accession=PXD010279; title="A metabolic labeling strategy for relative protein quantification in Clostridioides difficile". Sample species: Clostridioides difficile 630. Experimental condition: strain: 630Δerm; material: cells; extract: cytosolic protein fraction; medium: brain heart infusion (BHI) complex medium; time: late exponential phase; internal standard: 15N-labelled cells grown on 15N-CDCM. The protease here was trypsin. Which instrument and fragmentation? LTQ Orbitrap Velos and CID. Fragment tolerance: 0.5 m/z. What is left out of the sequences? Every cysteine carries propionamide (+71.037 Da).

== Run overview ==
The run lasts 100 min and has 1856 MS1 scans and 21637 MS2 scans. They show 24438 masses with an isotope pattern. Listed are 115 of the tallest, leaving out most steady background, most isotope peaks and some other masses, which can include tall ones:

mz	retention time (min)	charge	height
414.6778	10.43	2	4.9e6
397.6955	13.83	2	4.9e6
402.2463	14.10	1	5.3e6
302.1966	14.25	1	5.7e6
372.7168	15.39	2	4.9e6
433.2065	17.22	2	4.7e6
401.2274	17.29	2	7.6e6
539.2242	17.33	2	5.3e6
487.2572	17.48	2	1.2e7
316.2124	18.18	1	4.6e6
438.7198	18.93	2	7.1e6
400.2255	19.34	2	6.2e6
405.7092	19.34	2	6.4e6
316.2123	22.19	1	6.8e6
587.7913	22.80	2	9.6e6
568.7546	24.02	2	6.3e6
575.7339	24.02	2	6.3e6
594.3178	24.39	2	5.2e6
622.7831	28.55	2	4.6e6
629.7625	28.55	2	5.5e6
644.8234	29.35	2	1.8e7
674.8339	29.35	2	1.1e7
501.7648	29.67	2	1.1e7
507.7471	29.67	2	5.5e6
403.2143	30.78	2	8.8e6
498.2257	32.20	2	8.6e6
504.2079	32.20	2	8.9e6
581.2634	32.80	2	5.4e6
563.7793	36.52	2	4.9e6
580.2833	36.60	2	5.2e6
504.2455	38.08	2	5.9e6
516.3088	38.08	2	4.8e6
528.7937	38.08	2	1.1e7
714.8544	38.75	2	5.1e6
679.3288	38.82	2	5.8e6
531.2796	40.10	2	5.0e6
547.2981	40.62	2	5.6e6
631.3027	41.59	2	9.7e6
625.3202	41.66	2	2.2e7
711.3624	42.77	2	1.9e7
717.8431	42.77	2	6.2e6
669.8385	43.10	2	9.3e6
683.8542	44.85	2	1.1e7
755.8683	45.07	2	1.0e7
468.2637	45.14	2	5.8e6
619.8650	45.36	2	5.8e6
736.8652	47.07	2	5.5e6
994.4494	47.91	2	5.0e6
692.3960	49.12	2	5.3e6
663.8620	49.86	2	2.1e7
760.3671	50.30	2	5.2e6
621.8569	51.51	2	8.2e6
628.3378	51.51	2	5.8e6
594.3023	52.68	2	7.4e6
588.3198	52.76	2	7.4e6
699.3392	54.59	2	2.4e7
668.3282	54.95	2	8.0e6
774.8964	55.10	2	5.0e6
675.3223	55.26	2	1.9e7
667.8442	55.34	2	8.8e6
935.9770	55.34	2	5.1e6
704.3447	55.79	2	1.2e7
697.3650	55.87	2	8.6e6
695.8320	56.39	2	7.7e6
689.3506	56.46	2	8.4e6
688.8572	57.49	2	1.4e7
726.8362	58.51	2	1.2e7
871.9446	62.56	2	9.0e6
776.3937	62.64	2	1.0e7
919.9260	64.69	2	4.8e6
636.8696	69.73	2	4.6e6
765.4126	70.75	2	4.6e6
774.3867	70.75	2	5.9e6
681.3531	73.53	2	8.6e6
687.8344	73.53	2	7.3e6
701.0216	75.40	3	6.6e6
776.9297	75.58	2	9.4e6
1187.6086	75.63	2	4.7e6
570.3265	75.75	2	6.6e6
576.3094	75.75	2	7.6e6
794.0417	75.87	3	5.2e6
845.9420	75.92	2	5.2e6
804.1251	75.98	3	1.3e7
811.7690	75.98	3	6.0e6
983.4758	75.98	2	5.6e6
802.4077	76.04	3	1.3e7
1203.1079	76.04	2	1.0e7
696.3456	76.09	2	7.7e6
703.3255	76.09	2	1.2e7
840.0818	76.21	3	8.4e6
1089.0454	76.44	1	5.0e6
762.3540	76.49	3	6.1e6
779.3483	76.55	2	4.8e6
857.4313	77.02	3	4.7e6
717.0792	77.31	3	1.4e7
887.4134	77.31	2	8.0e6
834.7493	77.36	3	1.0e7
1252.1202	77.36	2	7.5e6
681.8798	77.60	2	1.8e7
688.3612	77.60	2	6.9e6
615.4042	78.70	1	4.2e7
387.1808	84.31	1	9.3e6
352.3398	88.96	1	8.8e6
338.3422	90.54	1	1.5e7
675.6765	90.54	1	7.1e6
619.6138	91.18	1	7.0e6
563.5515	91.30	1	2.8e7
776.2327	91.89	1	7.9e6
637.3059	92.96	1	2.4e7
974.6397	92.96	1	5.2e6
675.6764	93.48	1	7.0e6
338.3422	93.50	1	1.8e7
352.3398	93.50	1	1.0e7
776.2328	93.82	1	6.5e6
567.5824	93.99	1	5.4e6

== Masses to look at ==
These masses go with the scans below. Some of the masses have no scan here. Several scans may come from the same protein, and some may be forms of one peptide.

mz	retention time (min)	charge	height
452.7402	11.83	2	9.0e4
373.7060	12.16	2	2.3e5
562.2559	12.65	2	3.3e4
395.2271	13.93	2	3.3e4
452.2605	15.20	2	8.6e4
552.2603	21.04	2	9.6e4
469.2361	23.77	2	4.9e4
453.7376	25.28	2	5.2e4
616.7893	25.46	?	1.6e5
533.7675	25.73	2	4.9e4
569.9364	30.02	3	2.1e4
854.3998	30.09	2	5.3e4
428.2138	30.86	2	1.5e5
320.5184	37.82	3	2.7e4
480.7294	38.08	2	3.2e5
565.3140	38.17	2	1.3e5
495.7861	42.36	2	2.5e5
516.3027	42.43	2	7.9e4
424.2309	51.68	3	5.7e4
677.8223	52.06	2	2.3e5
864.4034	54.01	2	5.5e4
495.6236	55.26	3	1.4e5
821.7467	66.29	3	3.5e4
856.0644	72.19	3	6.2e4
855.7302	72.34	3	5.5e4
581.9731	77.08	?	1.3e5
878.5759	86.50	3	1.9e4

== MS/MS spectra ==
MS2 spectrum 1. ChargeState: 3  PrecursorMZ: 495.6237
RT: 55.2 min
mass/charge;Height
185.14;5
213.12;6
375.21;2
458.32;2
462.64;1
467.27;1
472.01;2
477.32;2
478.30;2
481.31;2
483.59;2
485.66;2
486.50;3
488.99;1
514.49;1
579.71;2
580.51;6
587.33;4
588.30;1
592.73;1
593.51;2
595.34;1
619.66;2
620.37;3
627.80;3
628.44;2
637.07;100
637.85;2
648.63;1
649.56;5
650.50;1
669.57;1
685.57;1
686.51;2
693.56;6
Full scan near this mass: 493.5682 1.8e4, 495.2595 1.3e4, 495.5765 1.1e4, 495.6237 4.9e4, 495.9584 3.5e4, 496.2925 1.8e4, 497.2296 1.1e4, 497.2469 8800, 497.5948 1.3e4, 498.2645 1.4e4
Putative IDs:
#1 VIIDKDTLEPTLK: 99%
Source protein: Iron-sulfur protein (CD630_07300, Q189S3)
Interpreted peaks: y11++ = 637.07 | y12++ = 693.56 | b2 = 213.12 | y10++ = 580.51 | a2 = 185.14 | y5 = 587.33 | y4 = 458.32 | y5 isotope = 588.30

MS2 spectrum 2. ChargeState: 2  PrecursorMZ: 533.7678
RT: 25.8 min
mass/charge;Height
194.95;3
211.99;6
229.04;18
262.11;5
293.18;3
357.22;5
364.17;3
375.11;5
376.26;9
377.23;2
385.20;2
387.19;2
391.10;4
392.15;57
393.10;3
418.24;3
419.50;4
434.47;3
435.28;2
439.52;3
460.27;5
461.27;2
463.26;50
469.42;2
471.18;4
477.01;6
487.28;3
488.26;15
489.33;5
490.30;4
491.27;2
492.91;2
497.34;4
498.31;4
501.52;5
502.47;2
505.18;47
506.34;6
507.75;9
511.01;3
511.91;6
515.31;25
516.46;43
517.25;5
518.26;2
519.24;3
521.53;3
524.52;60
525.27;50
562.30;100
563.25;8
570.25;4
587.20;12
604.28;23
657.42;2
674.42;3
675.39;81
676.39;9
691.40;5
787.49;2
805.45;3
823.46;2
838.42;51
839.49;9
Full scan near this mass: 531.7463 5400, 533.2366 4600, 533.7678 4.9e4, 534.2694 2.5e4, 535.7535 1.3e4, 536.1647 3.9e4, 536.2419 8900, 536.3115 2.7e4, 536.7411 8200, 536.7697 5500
Putative IDs:
#1 NNYIVSNSR: 99%
Source protein: Solute-binding lipoprotein (CD630_11310, Q18AZ4)
Interpreted peaks: y5 = 562.30 | y6 = 675.39 | prec-H2O++ = 524.52 | b3 = 392.15 | y7 = 838.42 | y4 = 463.26 | b4 = 505.18 | b5 = 604.28 | b2 = 229.04 | b4-NH3 = 488.26 | b5-NH3 = 587.20 | y6 isotope = 676.39 | y3 = 376.26 | y7 isotope = 839.49 | y5 isotope = 563.25 | b2-NH3 = 211.99 | b4 isotope = 506.34 | b6 = 691.40 | b4-NH3 isotope = 489.33 | y2 = 262.11 | b3-NH3 = 375.11 | b3 isotope = 393.10 | b7 = 805.45 | a3 = 364.17 | b4-H2O = 487.28 | y6-H2O = 657.42 | y3 isotope = 377.23

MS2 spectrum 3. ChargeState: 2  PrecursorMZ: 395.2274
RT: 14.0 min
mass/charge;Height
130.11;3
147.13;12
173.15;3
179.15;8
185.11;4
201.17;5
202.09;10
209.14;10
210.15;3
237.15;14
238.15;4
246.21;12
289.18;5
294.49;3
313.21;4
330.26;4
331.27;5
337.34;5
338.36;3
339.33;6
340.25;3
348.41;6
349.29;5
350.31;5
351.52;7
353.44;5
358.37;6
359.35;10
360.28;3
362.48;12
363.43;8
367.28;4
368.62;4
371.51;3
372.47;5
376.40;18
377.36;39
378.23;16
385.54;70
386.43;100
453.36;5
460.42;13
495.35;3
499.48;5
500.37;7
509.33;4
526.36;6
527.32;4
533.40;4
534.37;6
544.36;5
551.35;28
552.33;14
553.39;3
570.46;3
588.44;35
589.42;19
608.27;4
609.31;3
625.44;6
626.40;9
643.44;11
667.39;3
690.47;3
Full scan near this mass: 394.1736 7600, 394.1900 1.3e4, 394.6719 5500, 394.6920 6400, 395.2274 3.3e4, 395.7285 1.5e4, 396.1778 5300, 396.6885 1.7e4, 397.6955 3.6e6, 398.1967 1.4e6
Putative IDs:
#1 SNQTIVK: 99%
Source protein: Restriction enzyme (CD630_20940, Q188G1)
Interpreted peaks: prec-H2O++ = 386.43 | y5 = 588.44 | y4 = 460.42 | y1 = 147.13 | y2 = 246.21 | b6 = 643.44 | b2 = 202.09 | y3 = 359.35 | b6-NH3 = 626.40 | b5-H2O = 526.36 | b6-H2O = 625.44 | b5 = 544.36 | b2-NH3 = 185.11 | b3 = 330.26 | b3-NH3 = 313.21 | y1-NH3 = 130.11 | y5-H2O = 570.46 | y3 isotope = 360.28

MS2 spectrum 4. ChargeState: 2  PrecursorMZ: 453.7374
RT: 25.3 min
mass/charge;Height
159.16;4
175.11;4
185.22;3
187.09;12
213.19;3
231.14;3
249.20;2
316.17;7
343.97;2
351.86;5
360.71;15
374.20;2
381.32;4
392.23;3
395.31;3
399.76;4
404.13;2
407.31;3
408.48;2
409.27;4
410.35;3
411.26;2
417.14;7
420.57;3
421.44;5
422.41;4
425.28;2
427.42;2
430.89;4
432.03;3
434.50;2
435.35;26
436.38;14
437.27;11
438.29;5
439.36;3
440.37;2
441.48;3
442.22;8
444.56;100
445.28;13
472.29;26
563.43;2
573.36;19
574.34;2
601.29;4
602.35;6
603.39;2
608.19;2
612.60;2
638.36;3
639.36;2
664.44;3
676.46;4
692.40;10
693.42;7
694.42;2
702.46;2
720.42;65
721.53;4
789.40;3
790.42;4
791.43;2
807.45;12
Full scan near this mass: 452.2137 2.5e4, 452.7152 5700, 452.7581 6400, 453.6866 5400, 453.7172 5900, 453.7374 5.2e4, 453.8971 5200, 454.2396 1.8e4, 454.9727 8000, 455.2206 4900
Putative IDs:
#1 VSFTPNNK: 98%
Source protein: Iron-sulfur protein (CD630_07300, Q189S3)
Interpreted peaks: prec-H2O++ = 444.56 | y6 = 720.42 | b4 = 435.35 | y4 = 472.29 | y5 = 573.36 | y6++ = 360.71 | b2 = 187.09 | y7 = 807.45 | b3-H2O = 316.17 | y6 isotope = 721.53 | y7-NH3 = 790.42 | a2 = 159.16 | y7-H2O = 789.40 | a4 = 407.31 | y6-H2O = 702.46 | y7-NH3 isotope = 791.43 | y5 isotope = 574.34

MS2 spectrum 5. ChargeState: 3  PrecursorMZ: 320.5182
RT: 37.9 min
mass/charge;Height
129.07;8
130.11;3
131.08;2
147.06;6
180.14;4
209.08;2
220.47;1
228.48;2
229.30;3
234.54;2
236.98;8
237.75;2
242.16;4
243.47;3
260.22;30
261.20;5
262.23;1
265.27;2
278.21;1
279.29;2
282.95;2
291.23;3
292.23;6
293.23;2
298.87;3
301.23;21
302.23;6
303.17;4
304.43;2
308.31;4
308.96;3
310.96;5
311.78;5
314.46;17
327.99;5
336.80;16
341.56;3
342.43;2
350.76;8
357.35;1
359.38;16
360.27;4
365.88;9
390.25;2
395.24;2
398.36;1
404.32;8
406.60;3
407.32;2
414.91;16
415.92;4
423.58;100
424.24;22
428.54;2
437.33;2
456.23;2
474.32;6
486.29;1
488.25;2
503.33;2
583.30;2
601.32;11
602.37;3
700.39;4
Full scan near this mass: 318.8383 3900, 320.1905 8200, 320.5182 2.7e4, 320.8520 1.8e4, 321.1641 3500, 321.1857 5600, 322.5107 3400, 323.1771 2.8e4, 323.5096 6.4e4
Putative IDs:
#1 LKDEDVIK: 99%
Source protein: Carbon monoxide dehydrogenase (cooS, Q18CR1)
Interpreted peaks: y7++ = 423.58 | y2 = 260.22 | b5++ = 301.23 | prec-H2O+++ = 314.46 | y3 = 359.38 | y7-H2O++ = 414.91 | b5 = 601.32 | y1-H2O = 129.07 | y1 = 147.06 | y4 = 474.32 | b6 = 700.39 | y3 isotope = 360.27 | b5 isotope = 602.37 | b5-H2O = 583.30 | b4 = 486.29

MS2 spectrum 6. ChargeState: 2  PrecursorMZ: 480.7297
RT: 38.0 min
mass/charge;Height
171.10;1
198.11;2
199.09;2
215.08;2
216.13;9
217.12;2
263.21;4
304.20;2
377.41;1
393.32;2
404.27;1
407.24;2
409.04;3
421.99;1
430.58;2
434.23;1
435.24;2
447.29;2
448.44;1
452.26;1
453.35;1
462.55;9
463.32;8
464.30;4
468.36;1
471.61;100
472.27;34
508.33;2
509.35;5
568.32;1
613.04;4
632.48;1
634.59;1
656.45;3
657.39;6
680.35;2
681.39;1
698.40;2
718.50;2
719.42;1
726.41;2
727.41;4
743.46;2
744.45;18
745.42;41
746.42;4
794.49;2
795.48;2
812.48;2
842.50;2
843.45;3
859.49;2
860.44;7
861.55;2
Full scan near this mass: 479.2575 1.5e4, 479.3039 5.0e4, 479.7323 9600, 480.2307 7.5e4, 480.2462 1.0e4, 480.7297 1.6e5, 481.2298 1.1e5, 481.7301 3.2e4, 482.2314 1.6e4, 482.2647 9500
Putative IDs: unidentified

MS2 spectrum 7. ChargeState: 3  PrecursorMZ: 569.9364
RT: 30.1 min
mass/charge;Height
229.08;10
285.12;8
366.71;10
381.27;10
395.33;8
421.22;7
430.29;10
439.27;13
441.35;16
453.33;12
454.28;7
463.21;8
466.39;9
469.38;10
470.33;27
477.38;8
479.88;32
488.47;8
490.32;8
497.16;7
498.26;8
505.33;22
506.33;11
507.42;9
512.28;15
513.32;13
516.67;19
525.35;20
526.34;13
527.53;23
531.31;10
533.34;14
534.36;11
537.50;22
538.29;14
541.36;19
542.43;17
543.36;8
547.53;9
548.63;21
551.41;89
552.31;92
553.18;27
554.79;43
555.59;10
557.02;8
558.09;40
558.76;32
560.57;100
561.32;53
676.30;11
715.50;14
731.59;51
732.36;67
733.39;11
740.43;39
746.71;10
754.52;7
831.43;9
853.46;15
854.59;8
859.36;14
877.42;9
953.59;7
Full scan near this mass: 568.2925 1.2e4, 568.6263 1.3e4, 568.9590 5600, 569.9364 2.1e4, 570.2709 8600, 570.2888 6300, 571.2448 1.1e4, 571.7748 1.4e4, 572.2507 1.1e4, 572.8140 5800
Putative IDs:
#1 VEYANVNSVNQNDNK: 90%
Source protein: Solute-binding lipoprotein (CD630_11310, Q18AZ4)
Interpreted peaks: y6 = 732.36 | y13++ = 740.43 | b9-H2O++ = 479.88 | y9++ = 516.67 | b8++ = 439.27 | b6 = 676.30 | y6 isotope = 733.39 | b2 = 229.08 | y6++ = 366.71 | b8 = 877.42 | y7 = 831.43 | y4 = 490.32 | b4 = 463.21

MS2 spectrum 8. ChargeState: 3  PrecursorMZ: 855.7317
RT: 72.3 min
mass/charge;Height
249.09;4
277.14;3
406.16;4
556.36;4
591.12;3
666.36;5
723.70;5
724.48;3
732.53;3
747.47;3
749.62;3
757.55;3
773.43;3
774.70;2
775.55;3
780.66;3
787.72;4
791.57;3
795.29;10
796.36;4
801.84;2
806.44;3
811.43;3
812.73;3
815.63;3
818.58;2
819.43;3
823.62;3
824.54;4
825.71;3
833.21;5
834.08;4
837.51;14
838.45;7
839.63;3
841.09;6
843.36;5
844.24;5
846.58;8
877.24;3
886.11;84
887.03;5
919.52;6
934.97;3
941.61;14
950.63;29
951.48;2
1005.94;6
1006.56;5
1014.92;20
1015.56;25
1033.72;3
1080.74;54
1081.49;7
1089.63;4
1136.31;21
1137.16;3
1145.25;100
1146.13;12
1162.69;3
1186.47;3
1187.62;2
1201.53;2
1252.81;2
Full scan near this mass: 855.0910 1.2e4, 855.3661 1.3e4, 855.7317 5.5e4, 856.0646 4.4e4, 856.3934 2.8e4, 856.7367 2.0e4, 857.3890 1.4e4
Putative IDs:
#1 YIEMEEPNLDDNISDVDRLER: 99%
Source protein: Iron-sulfur protein (CD630_07300, Q189S3)
Interpreted peaks: y19++ = 1145.25 | y15++ = 886.11 | y18++ = 1080.74 | y16++ = 950.63 | y19-H2O++ or y19-NH3++ = 1136.31 | y17++ = 1014.92 | y14++ = 837.51 | y16-H2O++ = 941.61 | b6 = 795.29 | b3 = 406.16 | b6 isotope = 796.36 | a2 = 249.09 | b2 = 277.14 | y20++ = 1201.53

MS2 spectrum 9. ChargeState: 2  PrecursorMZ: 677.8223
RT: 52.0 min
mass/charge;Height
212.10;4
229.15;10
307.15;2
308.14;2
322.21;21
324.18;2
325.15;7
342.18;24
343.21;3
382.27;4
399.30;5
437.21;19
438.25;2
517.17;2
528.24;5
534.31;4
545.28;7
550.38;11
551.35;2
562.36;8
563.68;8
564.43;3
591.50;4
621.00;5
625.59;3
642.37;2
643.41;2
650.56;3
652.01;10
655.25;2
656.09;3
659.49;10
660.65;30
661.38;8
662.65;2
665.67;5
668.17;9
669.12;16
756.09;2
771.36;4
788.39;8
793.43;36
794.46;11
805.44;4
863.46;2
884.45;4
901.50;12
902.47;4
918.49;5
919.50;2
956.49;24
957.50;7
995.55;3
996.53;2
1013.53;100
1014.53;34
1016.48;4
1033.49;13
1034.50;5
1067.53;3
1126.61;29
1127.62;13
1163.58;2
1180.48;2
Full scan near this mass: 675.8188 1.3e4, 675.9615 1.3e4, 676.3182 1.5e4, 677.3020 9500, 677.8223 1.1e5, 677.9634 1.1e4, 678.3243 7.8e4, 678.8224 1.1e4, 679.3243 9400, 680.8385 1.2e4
Putative IDs:
#1 NNLGYNEIDFR: 99%
Source protein: Iron-sulfur protein (CD630_07300, Q189S3)
Interpreted peaks: y8 = 1013.53 | y6 = 793.43 | y8 isotope = 1014.53 | y9 = 1126.61 | y7 = 956.49 | b3 = 342.18 | y2 = 322.21 | y3 = 437.21 | prec-H2O++ = 669.12 | y9 isotope = 1127.62 | b9 = 1033.49 | b8-NH3 = 901.50 | y4 = 550.38 | y6 isotope = 794.46 | b2 = 229.15 | y5-H2O = 661.38 | y9++ = 563.68 | b5 = 562.36 | b7-NH3 = 788.39 | b3-NH3 = 325.15 | y7 isotope = 957.50 | b5-NH3 = 545.28 | b4 = 399.30 | b9 isotope = 1034.50 | y10++ = 621.00 | b8 = 918.49 | b2-NH3 = 212.10 | b9-NH3 = 1016.48 | b8-NH3 isotope = 902.47 | a5 = 534.31 | b7 = 805.44 | b4-NH3 = 382.27 | y8-H2O = 995.55 | b8 isotope = 919.50 | y4 isotope = 551.35 | b10-NH3 = 1163.58 | b3-H2O = 324.18 | b10 = 1180.48 | y3 isotope = 438.25

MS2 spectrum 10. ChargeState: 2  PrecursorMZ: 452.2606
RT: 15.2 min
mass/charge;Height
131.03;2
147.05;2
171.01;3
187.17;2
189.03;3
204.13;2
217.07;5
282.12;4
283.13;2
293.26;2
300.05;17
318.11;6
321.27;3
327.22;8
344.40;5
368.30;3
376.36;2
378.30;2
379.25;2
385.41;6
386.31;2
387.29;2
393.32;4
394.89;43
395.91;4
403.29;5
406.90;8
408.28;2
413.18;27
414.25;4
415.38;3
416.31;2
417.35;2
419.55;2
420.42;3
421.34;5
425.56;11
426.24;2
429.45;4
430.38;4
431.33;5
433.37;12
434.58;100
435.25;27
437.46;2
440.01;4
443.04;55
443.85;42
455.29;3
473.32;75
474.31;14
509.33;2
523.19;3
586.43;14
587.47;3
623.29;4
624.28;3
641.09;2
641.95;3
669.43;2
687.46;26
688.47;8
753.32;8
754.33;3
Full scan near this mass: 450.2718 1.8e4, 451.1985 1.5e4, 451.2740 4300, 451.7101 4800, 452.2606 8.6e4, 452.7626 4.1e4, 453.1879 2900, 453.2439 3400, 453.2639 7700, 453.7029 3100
Putative IDs:
#1 ESTINLVK: 80%
Source protein: Phage portal protein (KRM00_001185, A0A9X8WSF3), if the peptide is right
Interpreted peaks: y4 = 473.32 | prec-H2O++ = 443.04 | b4-H2O = 413.18 | y6 = 687.46 | b3-H2O = 300.05 | y4 isotope = 474.31 | y5 = 586.43 | y6 isotope = 688.47 | b3 = 318.11 | b4 = 431.33 | b2 = 217.07 | b4-H2O isotope = 414.25 | a2 = 189.03 | y5 isotope = 587.47 | y1 = 147.05 | y6-H2O = 669.43

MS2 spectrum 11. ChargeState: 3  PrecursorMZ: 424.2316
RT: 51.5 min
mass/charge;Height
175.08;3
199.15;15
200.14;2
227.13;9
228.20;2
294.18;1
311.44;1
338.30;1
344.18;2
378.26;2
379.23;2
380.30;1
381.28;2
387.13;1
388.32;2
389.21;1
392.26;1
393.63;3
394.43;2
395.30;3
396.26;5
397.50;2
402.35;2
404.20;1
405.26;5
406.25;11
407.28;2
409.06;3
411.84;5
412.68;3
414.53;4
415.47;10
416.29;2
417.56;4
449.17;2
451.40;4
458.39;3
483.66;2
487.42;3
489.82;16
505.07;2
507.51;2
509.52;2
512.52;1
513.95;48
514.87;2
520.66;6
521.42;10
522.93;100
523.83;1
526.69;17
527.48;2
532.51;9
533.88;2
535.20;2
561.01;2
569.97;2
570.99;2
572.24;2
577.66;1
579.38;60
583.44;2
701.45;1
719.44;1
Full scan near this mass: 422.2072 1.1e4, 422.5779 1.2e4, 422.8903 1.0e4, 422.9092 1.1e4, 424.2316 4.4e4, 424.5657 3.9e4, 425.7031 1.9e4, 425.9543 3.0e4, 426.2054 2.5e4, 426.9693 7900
Putative IDs:
#1 IIEEHNLQFK: 95%
Source protein: Iron-sulfur protein (CD630_07300, Q189S3)
Interpreted peaks: y8++ = 522.93 | y9++ = 579.38 | y8-H2O++ = 513.95 | a2 = 199.15 | b2 = 227.13 | y3-NH3 = 405.26 | y7++ = 458.39 | y6++ = 393.63 | y4 = 535.20

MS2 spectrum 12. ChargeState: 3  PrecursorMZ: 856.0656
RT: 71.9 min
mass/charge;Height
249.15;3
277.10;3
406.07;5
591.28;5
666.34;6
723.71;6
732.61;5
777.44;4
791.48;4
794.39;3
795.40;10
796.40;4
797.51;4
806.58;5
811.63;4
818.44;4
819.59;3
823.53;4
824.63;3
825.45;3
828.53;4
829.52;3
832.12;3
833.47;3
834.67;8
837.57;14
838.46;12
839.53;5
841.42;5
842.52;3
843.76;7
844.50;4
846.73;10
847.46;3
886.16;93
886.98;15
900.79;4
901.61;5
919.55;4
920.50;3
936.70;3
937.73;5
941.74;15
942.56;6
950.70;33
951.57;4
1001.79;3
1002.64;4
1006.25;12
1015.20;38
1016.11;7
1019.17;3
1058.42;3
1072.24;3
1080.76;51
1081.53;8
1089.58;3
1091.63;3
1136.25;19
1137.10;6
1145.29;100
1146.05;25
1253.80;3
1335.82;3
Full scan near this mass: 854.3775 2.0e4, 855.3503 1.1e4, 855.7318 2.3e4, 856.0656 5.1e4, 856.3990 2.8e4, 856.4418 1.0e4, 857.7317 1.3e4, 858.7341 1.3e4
Putative IDs:
#1 YIEMEEPNLDDNISDVDRLER isolated at M+1: 90%
Source protein: Iron-sulfur protein (CD630_07300, Q189S3)
Interpreted peaks: y19++ = 1145.29 | y15++ = 886.16 | y18++ = 1080.76 | y17++ = 1015.20 | y16++ = 950.70 | y19-H2O++ = 1136.25 | y16-H2O++ or y16-NH3++ = 941.74 | y14++ = 837.57 | b8 = 1006.25 | b6 = 795.40 | b3 = 406.07 | b6 isotope = 796.40 | a2 = 249.15 | b2 = 277.10

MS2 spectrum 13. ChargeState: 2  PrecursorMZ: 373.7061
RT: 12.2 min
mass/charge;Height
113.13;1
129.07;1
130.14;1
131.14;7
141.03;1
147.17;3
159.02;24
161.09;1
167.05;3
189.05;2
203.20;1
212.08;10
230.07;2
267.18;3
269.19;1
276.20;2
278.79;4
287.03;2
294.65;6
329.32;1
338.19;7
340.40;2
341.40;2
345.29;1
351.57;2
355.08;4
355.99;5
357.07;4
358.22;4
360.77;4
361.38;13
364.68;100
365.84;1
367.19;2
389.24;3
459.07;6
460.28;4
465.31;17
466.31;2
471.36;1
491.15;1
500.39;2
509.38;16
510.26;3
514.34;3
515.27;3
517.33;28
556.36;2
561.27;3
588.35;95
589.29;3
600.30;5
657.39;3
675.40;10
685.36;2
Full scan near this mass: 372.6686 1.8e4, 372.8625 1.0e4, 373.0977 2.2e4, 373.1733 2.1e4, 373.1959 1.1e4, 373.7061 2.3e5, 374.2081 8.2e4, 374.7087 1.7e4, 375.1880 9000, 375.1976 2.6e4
Putative IDs:
#1 ASAGAIEK: 99%
Source protein: Iron-sulfur protein (CD630_07300, Q189S3)
Interpreted peaks: prec-H2O++ = 364.68 | y6 = 588.35 | y5 = 517.33 | b2 = 159.02 | y7 = 675.40 | b3-H2O = 212.08 | y7++ = 338.19 | a2 = 131.14 | y6++ = 294.65 | b7 = 600.30 | b5 = 358.22 | y3 = 389.24 | y1 = 147.17 | y6 isotope = 589.29 | y7-H2O = 657.39

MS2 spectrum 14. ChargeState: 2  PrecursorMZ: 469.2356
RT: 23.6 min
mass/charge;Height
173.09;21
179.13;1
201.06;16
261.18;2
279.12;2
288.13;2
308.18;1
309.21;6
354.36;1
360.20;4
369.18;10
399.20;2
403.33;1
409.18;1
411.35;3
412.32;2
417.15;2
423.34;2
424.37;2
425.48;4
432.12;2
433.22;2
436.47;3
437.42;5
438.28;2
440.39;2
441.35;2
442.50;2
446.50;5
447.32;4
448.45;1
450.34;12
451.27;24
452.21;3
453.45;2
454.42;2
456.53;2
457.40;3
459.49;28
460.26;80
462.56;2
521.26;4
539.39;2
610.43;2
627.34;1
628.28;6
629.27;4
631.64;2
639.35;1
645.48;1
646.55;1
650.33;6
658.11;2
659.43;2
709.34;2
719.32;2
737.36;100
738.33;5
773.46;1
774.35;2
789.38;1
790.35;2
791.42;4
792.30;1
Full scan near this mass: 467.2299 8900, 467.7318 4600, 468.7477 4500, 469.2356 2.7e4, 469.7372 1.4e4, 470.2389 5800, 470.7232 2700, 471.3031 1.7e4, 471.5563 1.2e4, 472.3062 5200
Putative IDs:
#1 SLSEM(+15.99)NLK: 70%
Source protein: Solute-binding lipoprotein (CD630_11310, Q18AZ4), if the peptide is right
Interpreted peaks: y6 = 737.36 | prec-H2O++ = 460.26 | a2 = 173.09 | b2 = 201.06 | y6++ = 369.18 | y6 isotope = 738.33 | y4 = 521.26 | b7 = 791.42 | b3 = 288.13 | y6-H2O = 719.32 | b7 isotope = 792.30

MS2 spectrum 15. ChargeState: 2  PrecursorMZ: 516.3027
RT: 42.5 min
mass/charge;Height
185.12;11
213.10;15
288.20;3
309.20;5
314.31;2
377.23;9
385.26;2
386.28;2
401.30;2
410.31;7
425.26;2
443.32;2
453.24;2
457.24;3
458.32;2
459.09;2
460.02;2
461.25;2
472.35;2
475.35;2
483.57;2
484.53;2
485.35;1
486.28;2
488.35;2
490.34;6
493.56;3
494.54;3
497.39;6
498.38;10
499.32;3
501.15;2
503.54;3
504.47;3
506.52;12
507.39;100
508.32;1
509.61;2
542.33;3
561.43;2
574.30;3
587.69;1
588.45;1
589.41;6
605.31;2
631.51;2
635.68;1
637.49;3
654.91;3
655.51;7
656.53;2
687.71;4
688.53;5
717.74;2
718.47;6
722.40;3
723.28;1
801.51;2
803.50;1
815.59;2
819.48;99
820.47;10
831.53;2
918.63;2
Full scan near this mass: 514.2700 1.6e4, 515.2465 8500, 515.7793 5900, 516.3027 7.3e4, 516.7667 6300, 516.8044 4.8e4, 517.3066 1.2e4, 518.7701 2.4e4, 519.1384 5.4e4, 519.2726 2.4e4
Putative IDs:
#1 LVTEVLTEK: 99%
Source protein: Carbon monoxide dehydrogenase (cooS, Q18CR1)
Interpreted peaks: prec-H2O++ = 507.39 | y7 = 819.48 | b2 = 213.10 | a2 = 185.12 | y7 isotope = 820.47 | y3 = 377.23 | y7++ = 410.31 | b6 = 655.51 | y6 = 718.47 | y5 = 589.41 | y4 = 490.34 | b6-H2O = 637.49 | b5 = 542.33 | b3 = 314.31 | b6 isotope = 656.53 | b4 = 443.32 | y8 = 918.63 | b4-H2O = 425.26

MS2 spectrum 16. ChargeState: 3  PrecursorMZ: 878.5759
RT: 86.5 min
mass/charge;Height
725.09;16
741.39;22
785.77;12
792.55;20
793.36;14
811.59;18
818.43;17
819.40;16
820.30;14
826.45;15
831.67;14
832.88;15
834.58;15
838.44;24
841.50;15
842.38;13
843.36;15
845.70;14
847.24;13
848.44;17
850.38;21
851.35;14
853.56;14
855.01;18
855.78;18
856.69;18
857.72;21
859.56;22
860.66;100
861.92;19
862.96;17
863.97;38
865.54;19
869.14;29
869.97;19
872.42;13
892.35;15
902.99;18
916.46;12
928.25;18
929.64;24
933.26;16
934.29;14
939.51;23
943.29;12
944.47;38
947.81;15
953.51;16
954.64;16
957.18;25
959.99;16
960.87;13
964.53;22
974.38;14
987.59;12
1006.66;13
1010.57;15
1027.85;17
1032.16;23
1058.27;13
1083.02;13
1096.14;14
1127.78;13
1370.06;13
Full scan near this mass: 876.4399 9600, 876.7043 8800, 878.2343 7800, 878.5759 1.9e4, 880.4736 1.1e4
Putative IDs: no reliable match

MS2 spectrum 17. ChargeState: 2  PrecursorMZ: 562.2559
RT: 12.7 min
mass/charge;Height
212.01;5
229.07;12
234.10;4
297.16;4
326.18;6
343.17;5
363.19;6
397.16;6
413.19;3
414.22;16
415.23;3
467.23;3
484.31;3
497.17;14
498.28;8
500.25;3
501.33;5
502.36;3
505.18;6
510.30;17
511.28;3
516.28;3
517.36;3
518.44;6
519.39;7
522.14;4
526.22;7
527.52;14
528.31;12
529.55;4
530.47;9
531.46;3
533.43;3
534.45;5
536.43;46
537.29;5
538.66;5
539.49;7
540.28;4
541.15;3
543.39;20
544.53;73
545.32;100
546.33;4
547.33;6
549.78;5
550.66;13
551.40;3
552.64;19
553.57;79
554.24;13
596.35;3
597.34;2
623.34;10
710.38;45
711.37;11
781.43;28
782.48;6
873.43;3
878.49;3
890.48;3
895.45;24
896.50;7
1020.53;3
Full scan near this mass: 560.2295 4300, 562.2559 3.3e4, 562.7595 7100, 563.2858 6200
Putative IDs:
#1 NNNASIM(+15.99)ESK: 99%
Source protein: Restriction enzyme (CD630_20940, Q188G1)
Interpreted peaks: prec-H2O++ = 553.57 | y6 = 710.38 | y7 = 781.43 | y8 = 895.45 | y4 = 510.30 | b4 = 414.22 | prec-NH3++ = 554.24 | b2 = 229.07 | y6 isotope = 711.37 | y5 = 623.34 | y8 isotope = 896.50 | y7 isotope = 782.48 | b3-NH3 = 326.18 | y3 = 363.19 | b4-NH3 = 397.16 | b3 = 343.17 | b2-NH3 = 212.01 | b5 = 501.33 | y2 = 234.10 | b4 isotope = 415.23 | y8-NH3 = 878.49 | y4 isotope = 511.28 | b6-H2O = 596.35 | b8-NH3 = 873.43 | b8 = 890.48

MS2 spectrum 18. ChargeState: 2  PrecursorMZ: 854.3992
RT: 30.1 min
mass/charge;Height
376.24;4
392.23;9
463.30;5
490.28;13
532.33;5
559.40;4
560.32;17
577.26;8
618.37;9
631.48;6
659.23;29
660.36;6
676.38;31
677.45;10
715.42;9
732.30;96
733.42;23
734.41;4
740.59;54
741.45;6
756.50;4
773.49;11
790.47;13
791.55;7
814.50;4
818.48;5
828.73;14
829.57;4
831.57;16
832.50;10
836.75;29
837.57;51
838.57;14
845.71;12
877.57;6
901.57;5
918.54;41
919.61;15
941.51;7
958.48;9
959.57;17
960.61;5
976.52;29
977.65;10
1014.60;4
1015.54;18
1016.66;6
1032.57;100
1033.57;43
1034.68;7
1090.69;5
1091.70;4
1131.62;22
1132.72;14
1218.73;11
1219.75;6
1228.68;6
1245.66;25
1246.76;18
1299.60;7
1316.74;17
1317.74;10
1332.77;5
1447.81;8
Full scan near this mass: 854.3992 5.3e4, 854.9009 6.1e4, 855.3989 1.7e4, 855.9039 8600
Same neutral mass as scan 7, at another charge and at about the same time. Recurring here: scan 7's b4, b6, b8, y4, y6, y7 and y13++.
Putative IDs:
#1 VEYANVNSVNQNDNK: 99%
Source protein: Solute-binding lipoprotein (CD630_11310, Q18AZ4)
Interpreted peaks: y9 = 1032.57 | y6 = 732.30 | y13++ = 740.59 | y9 isotope = 1033.57 | y8 = 918.54 | b6 = 676.38 | b6-NH3 or y12++ = 659.23 | b9 = 976.52 | y11 = 1245.66 | y6 isotope = 733.42 | y10 = 1131.62 | y9-NH3 = 1015.54 | y11 isotope = 1246.76 | b9-NH3 = 959.57 | b5-NH3 = 560.32 | y12 = 1316.74 | y7 = 831.57 | y8 isotope = 919.61 | y10 isotope = 1132.72 | b7 = 790.47 | y4 = 490.28 | prec-H2O++ = 845.71 | b7-NH3 = 773.49 | b11 = 1218.73 | b9 isotope = 977.65 | y12 isotope = 1317.74 | b6 isotope = 677.45 | y7 isotope = 832.50 | b3 = 392.23 | y5 = 618.37 | b9-H2O = 958.48 | y6-NH3 = 715.42 | b13 = 1447.81 | b5 = 577.26 | b7 isotope = 791.55 | y12-NH3 = 1299.60 | y9-NH3 isotope = 1016.66 | b11 isotope = 1219.75 | y11-NH3 = 1228.68 | b8 = 877.57 | b12 = 1332.77 | b9-NH3 isotope = 960.61 | b10 = 1090.69 | y8-NH3 = 901.57 | b4 = 463.30 | y7-NH3 = 814.50 | b5-H2O = 559.40 | y9-H2O = 1014.60 | y3 = 376.24

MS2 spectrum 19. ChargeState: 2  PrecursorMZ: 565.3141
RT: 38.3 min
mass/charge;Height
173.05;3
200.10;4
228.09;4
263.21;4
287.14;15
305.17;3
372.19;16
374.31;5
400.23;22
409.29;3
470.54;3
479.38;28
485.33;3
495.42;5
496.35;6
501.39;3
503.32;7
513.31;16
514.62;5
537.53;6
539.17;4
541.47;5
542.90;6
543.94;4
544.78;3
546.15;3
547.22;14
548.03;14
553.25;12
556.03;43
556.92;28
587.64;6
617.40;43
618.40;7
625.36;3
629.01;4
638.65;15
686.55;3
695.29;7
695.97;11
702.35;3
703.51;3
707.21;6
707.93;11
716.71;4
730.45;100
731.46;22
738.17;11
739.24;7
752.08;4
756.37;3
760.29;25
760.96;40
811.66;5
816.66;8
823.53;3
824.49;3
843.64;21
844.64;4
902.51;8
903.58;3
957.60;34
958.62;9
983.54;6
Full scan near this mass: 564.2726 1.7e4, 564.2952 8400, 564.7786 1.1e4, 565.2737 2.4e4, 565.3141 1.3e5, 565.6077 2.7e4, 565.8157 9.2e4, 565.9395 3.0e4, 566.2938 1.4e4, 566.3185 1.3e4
Putative IDs:
#1 TANIINENLK: 99%
Source protein: Solute-binding lipoprotein (CD630_11310, Q18AZ4)
Interpreted peaks: y6 = 730.45 | prec-H2O++ = 556.03 | y5 = 617.40 | y8 = 957.60 | y8++ = 479.38 | b4 = 400.23 | y6 isotope = 731.46 | y7 = 843.64 | a4 = 372.19 | b5 = 513.31 | b3 = 287.14 | y8 isotope = 958.62 | y5 isotope = 618.40 | y4 = 503.32 | b5-NH3 = 496.35 | b9 = 983.54 | y3 = 374.31 | b5-H2O = 495.42 | y7 isotope = 844.64 | b2 = 173.05 | b7 = 756.37

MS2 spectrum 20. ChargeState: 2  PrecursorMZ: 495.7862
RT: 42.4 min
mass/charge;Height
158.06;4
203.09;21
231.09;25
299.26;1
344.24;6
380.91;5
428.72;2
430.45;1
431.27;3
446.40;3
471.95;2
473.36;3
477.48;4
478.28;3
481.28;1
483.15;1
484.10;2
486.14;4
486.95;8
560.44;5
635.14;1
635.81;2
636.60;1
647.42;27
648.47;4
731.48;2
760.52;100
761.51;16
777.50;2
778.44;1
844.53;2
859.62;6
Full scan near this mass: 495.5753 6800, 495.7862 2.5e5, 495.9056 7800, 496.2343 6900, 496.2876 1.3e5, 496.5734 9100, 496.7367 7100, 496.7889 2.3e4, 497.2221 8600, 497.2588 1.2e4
Putative IDs:
#1 MVISSNVLK: 99%
Source protein: Acyl-CoA dehydrogenase, short-chain specific (acdB, Q188I5)
Interpreted peaks: y7 = 760.52 | y6 = 647.42 | b2 = 231.09 | a2 = 203.09 | y7 isotope = 761.51 | prec-H2O++ = 486.95 | b3 = 344.24 | y8 = 859.62 | y5 = 560.44 | y7++ = 380.91 | y6 isotope = 648.47 | y4 = 473.36 | b4 = 431.27 | b8 = 844.53 | b7 = 731.48

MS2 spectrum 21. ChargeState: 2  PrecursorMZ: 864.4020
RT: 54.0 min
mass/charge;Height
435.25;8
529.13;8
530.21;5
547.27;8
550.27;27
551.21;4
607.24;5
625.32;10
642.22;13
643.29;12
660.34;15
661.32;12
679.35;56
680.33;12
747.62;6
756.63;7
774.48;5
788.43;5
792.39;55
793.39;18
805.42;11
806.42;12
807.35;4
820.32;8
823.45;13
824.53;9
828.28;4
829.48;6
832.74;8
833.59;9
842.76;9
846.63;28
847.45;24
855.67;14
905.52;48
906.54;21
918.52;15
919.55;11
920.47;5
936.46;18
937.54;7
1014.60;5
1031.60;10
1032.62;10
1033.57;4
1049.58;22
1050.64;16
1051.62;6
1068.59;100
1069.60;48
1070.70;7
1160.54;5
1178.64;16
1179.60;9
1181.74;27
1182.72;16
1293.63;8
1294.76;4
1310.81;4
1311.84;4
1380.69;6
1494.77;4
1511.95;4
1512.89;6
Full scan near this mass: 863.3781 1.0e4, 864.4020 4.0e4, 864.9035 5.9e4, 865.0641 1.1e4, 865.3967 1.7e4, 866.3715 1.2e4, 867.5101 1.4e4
Putative IDs:
#1 SESNEIYLLEDSNSK: 99%
Source protein: HIRAN domain-containing protein (CD630_27060, Q183E1)
Interpreted peaks: y9 = 1068.59 | y6 = 679.35 | y7 = 792.39 | y8 = 905.52 | y9 isotope = 1069.60 | y10 = 1181.74 | y5 = 550.27 | b9 = 1049.58 | y8 isotope = 906.54 | b8 = 936.46 | y7 isotope = 793.39 | b10 = 1178.64 | b9 isotope = 1050.64 | y10 isotope = 1182.72 | b6 = 660.34 | b8-H2O = 918.52 | prec-H2O++ = 855.67 | b7 = 823.45 | b6-H2O = 642.22 | y6 isotope = 680.33 | b7-NH3 = 806.42 | b7-H2O = 805.42 | b8-H2O isotope = 919.55 | b9-NH3 = 1032.62 | b9-H2O = 1031.60 | b10 isotope = 1179.60 | b7 isotope = 824.53 | b5 = 547.27 | b5-H2O = 529.13 | y4 = 435.25 | y13++ = 756.63 | b8 isotope = 937.54 | b12 = 1380.69 | b10-H2O = 1160.54 | y7-H2O = 774.48 | b7-NH3 isotope = 807.35 | b9-NH3 isotope = 1033.57 | y5 isotope = 551.21 | y11 = 1310.81 | y11 isotope = 1311.84

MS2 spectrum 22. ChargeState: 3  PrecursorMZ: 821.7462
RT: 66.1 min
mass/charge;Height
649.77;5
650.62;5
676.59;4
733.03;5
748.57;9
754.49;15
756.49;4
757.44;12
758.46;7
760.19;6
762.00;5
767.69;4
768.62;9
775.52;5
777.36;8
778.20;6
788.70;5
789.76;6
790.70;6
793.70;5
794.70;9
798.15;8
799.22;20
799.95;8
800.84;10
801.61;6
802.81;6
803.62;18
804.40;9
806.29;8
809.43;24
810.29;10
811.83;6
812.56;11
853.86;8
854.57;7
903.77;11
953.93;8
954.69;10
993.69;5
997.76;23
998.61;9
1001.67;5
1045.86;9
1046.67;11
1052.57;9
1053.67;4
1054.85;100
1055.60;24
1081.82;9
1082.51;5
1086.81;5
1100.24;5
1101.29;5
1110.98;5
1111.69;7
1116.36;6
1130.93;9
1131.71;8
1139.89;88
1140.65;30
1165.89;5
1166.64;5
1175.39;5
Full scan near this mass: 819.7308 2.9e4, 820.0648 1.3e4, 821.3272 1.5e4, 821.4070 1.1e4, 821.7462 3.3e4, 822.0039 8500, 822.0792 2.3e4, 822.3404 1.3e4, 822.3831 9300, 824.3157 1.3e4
Putative IDs:
#1 AIGINSTVNQLSDKDMENALNSK isolated at M+1: 99%
Source protein: Solute-binding lipoprotein (CD630_11310, Q18AZ4)
Interpreted peaks: y19++ = 1054.85 | y21++ = 1139.89 | y18++ = 997.76 | y7-H2O = 757.44 | y16++ = 903.77 | y15++ = 853.86 | b11 = 1111.69 | y13++ = 733.03 | y7 = 775.52 | b8 = 756.49

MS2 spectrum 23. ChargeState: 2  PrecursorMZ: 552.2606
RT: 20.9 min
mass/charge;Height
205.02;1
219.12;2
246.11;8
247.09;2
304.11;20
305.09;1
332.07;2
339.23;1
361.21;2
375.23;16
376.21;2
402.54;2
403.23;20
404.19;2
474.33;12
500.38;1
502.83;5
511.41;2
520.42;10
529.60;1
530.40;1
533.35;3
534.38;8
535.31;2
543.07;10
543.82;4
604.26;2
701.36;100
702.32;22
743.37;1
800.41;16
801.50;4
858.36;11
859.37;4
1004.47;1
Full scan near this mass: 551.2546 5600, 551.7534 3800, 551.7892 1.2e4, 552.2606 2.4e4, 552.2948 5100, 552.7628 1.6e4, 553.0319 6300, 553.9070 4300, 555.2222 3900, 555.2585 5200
Putative IDs:
#1 VGM(+15.99)VPNEDAR: 99%
Source protein: Solute-binding lipoprotein (CD630_11310, Q18AZ4)
Interpreted peaks: y6 = 701.36 | y6 isotope = 702.32 | b4 = 403.23 | b3 = 304.11 | y7 = 800.41 | a4 = 375.23 | y8++ = 474.33 | b8 = 858.36 | prec-H2O++ = 543.07 | y2 = 246.11 | y9++ = 502.83 | y7 isotope = 801.50 | b8 isotope = 859.37 | b4 isotope = 404.19 | y5 = 604.26 | y3 = 361.21 | b7 = 743.37

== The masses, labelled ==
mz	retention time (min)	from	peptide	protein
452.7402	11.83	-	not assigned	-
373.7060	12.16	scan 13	ASAGAIEK	Iron-sulfur protein (Q189S3)
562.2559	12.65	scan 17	NNNASIM(+15.99)ESK	Restriction enzyme (Q188G1)
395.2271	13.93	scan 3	SNQTIVK	Restriction enzyme (Q188G1)
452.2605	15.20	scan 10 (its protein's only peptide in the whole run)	ESTINLVK (uncertain)	Phage portal protein (A0A9X8WSF3), if the peptide is right (rests on one peptide)
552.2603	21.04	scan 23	VGM(+15.99)VPNEDAR	Solute-binding lipoprotein (Q18AZ4)
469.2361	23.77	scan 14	SLSEM(+15.99)NLK (uncertain)	Solute-binding lipoprotein (Q18AZ4), if the peptide is right
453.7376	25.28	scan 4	VSFTPNNK	Iron-sulfur protein (Q189S3)
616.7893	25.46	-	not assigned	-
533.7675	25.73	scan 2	NNYIVSNSR	Solute-binding lipoprotein (Q18AZ4)
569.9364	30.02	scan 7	VEYANVNSVNQNDNK	Solute-binding lipoprotein (Q18AZ4)
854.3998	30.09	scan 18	VEYANVNSVNQNDNK	Solute-binding lipoprotein (Q18AZ4)
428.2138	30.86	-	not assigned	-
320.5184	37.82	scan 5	LKDEDVIK	cooS
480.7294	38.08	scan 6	not assigned	-
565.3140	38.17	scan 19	TANIINENLK	Solute-binding lipoprotein (Q18AZ4)
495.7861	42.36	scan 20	MVISSNVLK	acdB
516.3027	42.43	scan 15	LVTEVLTEK	cooS
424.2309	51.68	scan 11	IIEEHNLQFK	Iron-sulfur protein (Q189S3)
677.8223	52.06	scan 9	NNLGYNEIDFR	Iron-sulfur protein (Q189S3)
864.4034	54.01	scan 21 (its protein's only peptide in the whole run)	SESNEIYLLEDSNSK	HIRAN domain-containing protein (Q183E1) (rests on one peptide)
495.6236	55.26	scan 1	VIIDKDTLEPTLK	Iron-sulfur protein (Q189S3)
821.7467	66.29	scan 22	AIGINSTVNQLSDKDMENALNSK isolated at M+1	Solute-binding lipoprotein (Q18AZ4)
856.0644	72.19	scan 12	YIEMEEPNLDDNISDVDRLER isolated at M+1	Iron-sulfur protein (Q189S3)
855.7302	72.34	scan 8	YIEMEEPNLDDNISDVDRLER	Iron-sulfur protein (Q189S3)
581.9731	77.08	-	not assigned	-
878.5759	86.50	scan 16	not assigned	-

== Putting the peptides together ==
- Scans 1, 4, 8, 9, 11, 12 and 13: 6 peptides of Iron-sulfur protein (CD630_07300, Q189S3). These scans cover residues 4-11, 118-127, 134-154, 158-168 and 419-439 of its 642 residues.
- Scans 2, 7, 18, 19, 22 and 23: 5 peptides of Solute-binding lipoprotein (CD630_11310, Q18AZ4). These scans cover residues 230-239, 350-364, 433-465 and 536-544 of its 571 residues. Scan 14 may belong here too.
- Scans 3 and 17: 2 peptides of Restriction enzyme (CD630_20940, Q188G1). These scans cover residues 464-470 and 616-625 of its 644 residues.
- Scans 5 and 15: 2 peptides of Carbon monoxide dehydrogenase (cooS, Q18CR1). These scans cover residues 267-274 and 583-591 of its 633 residues.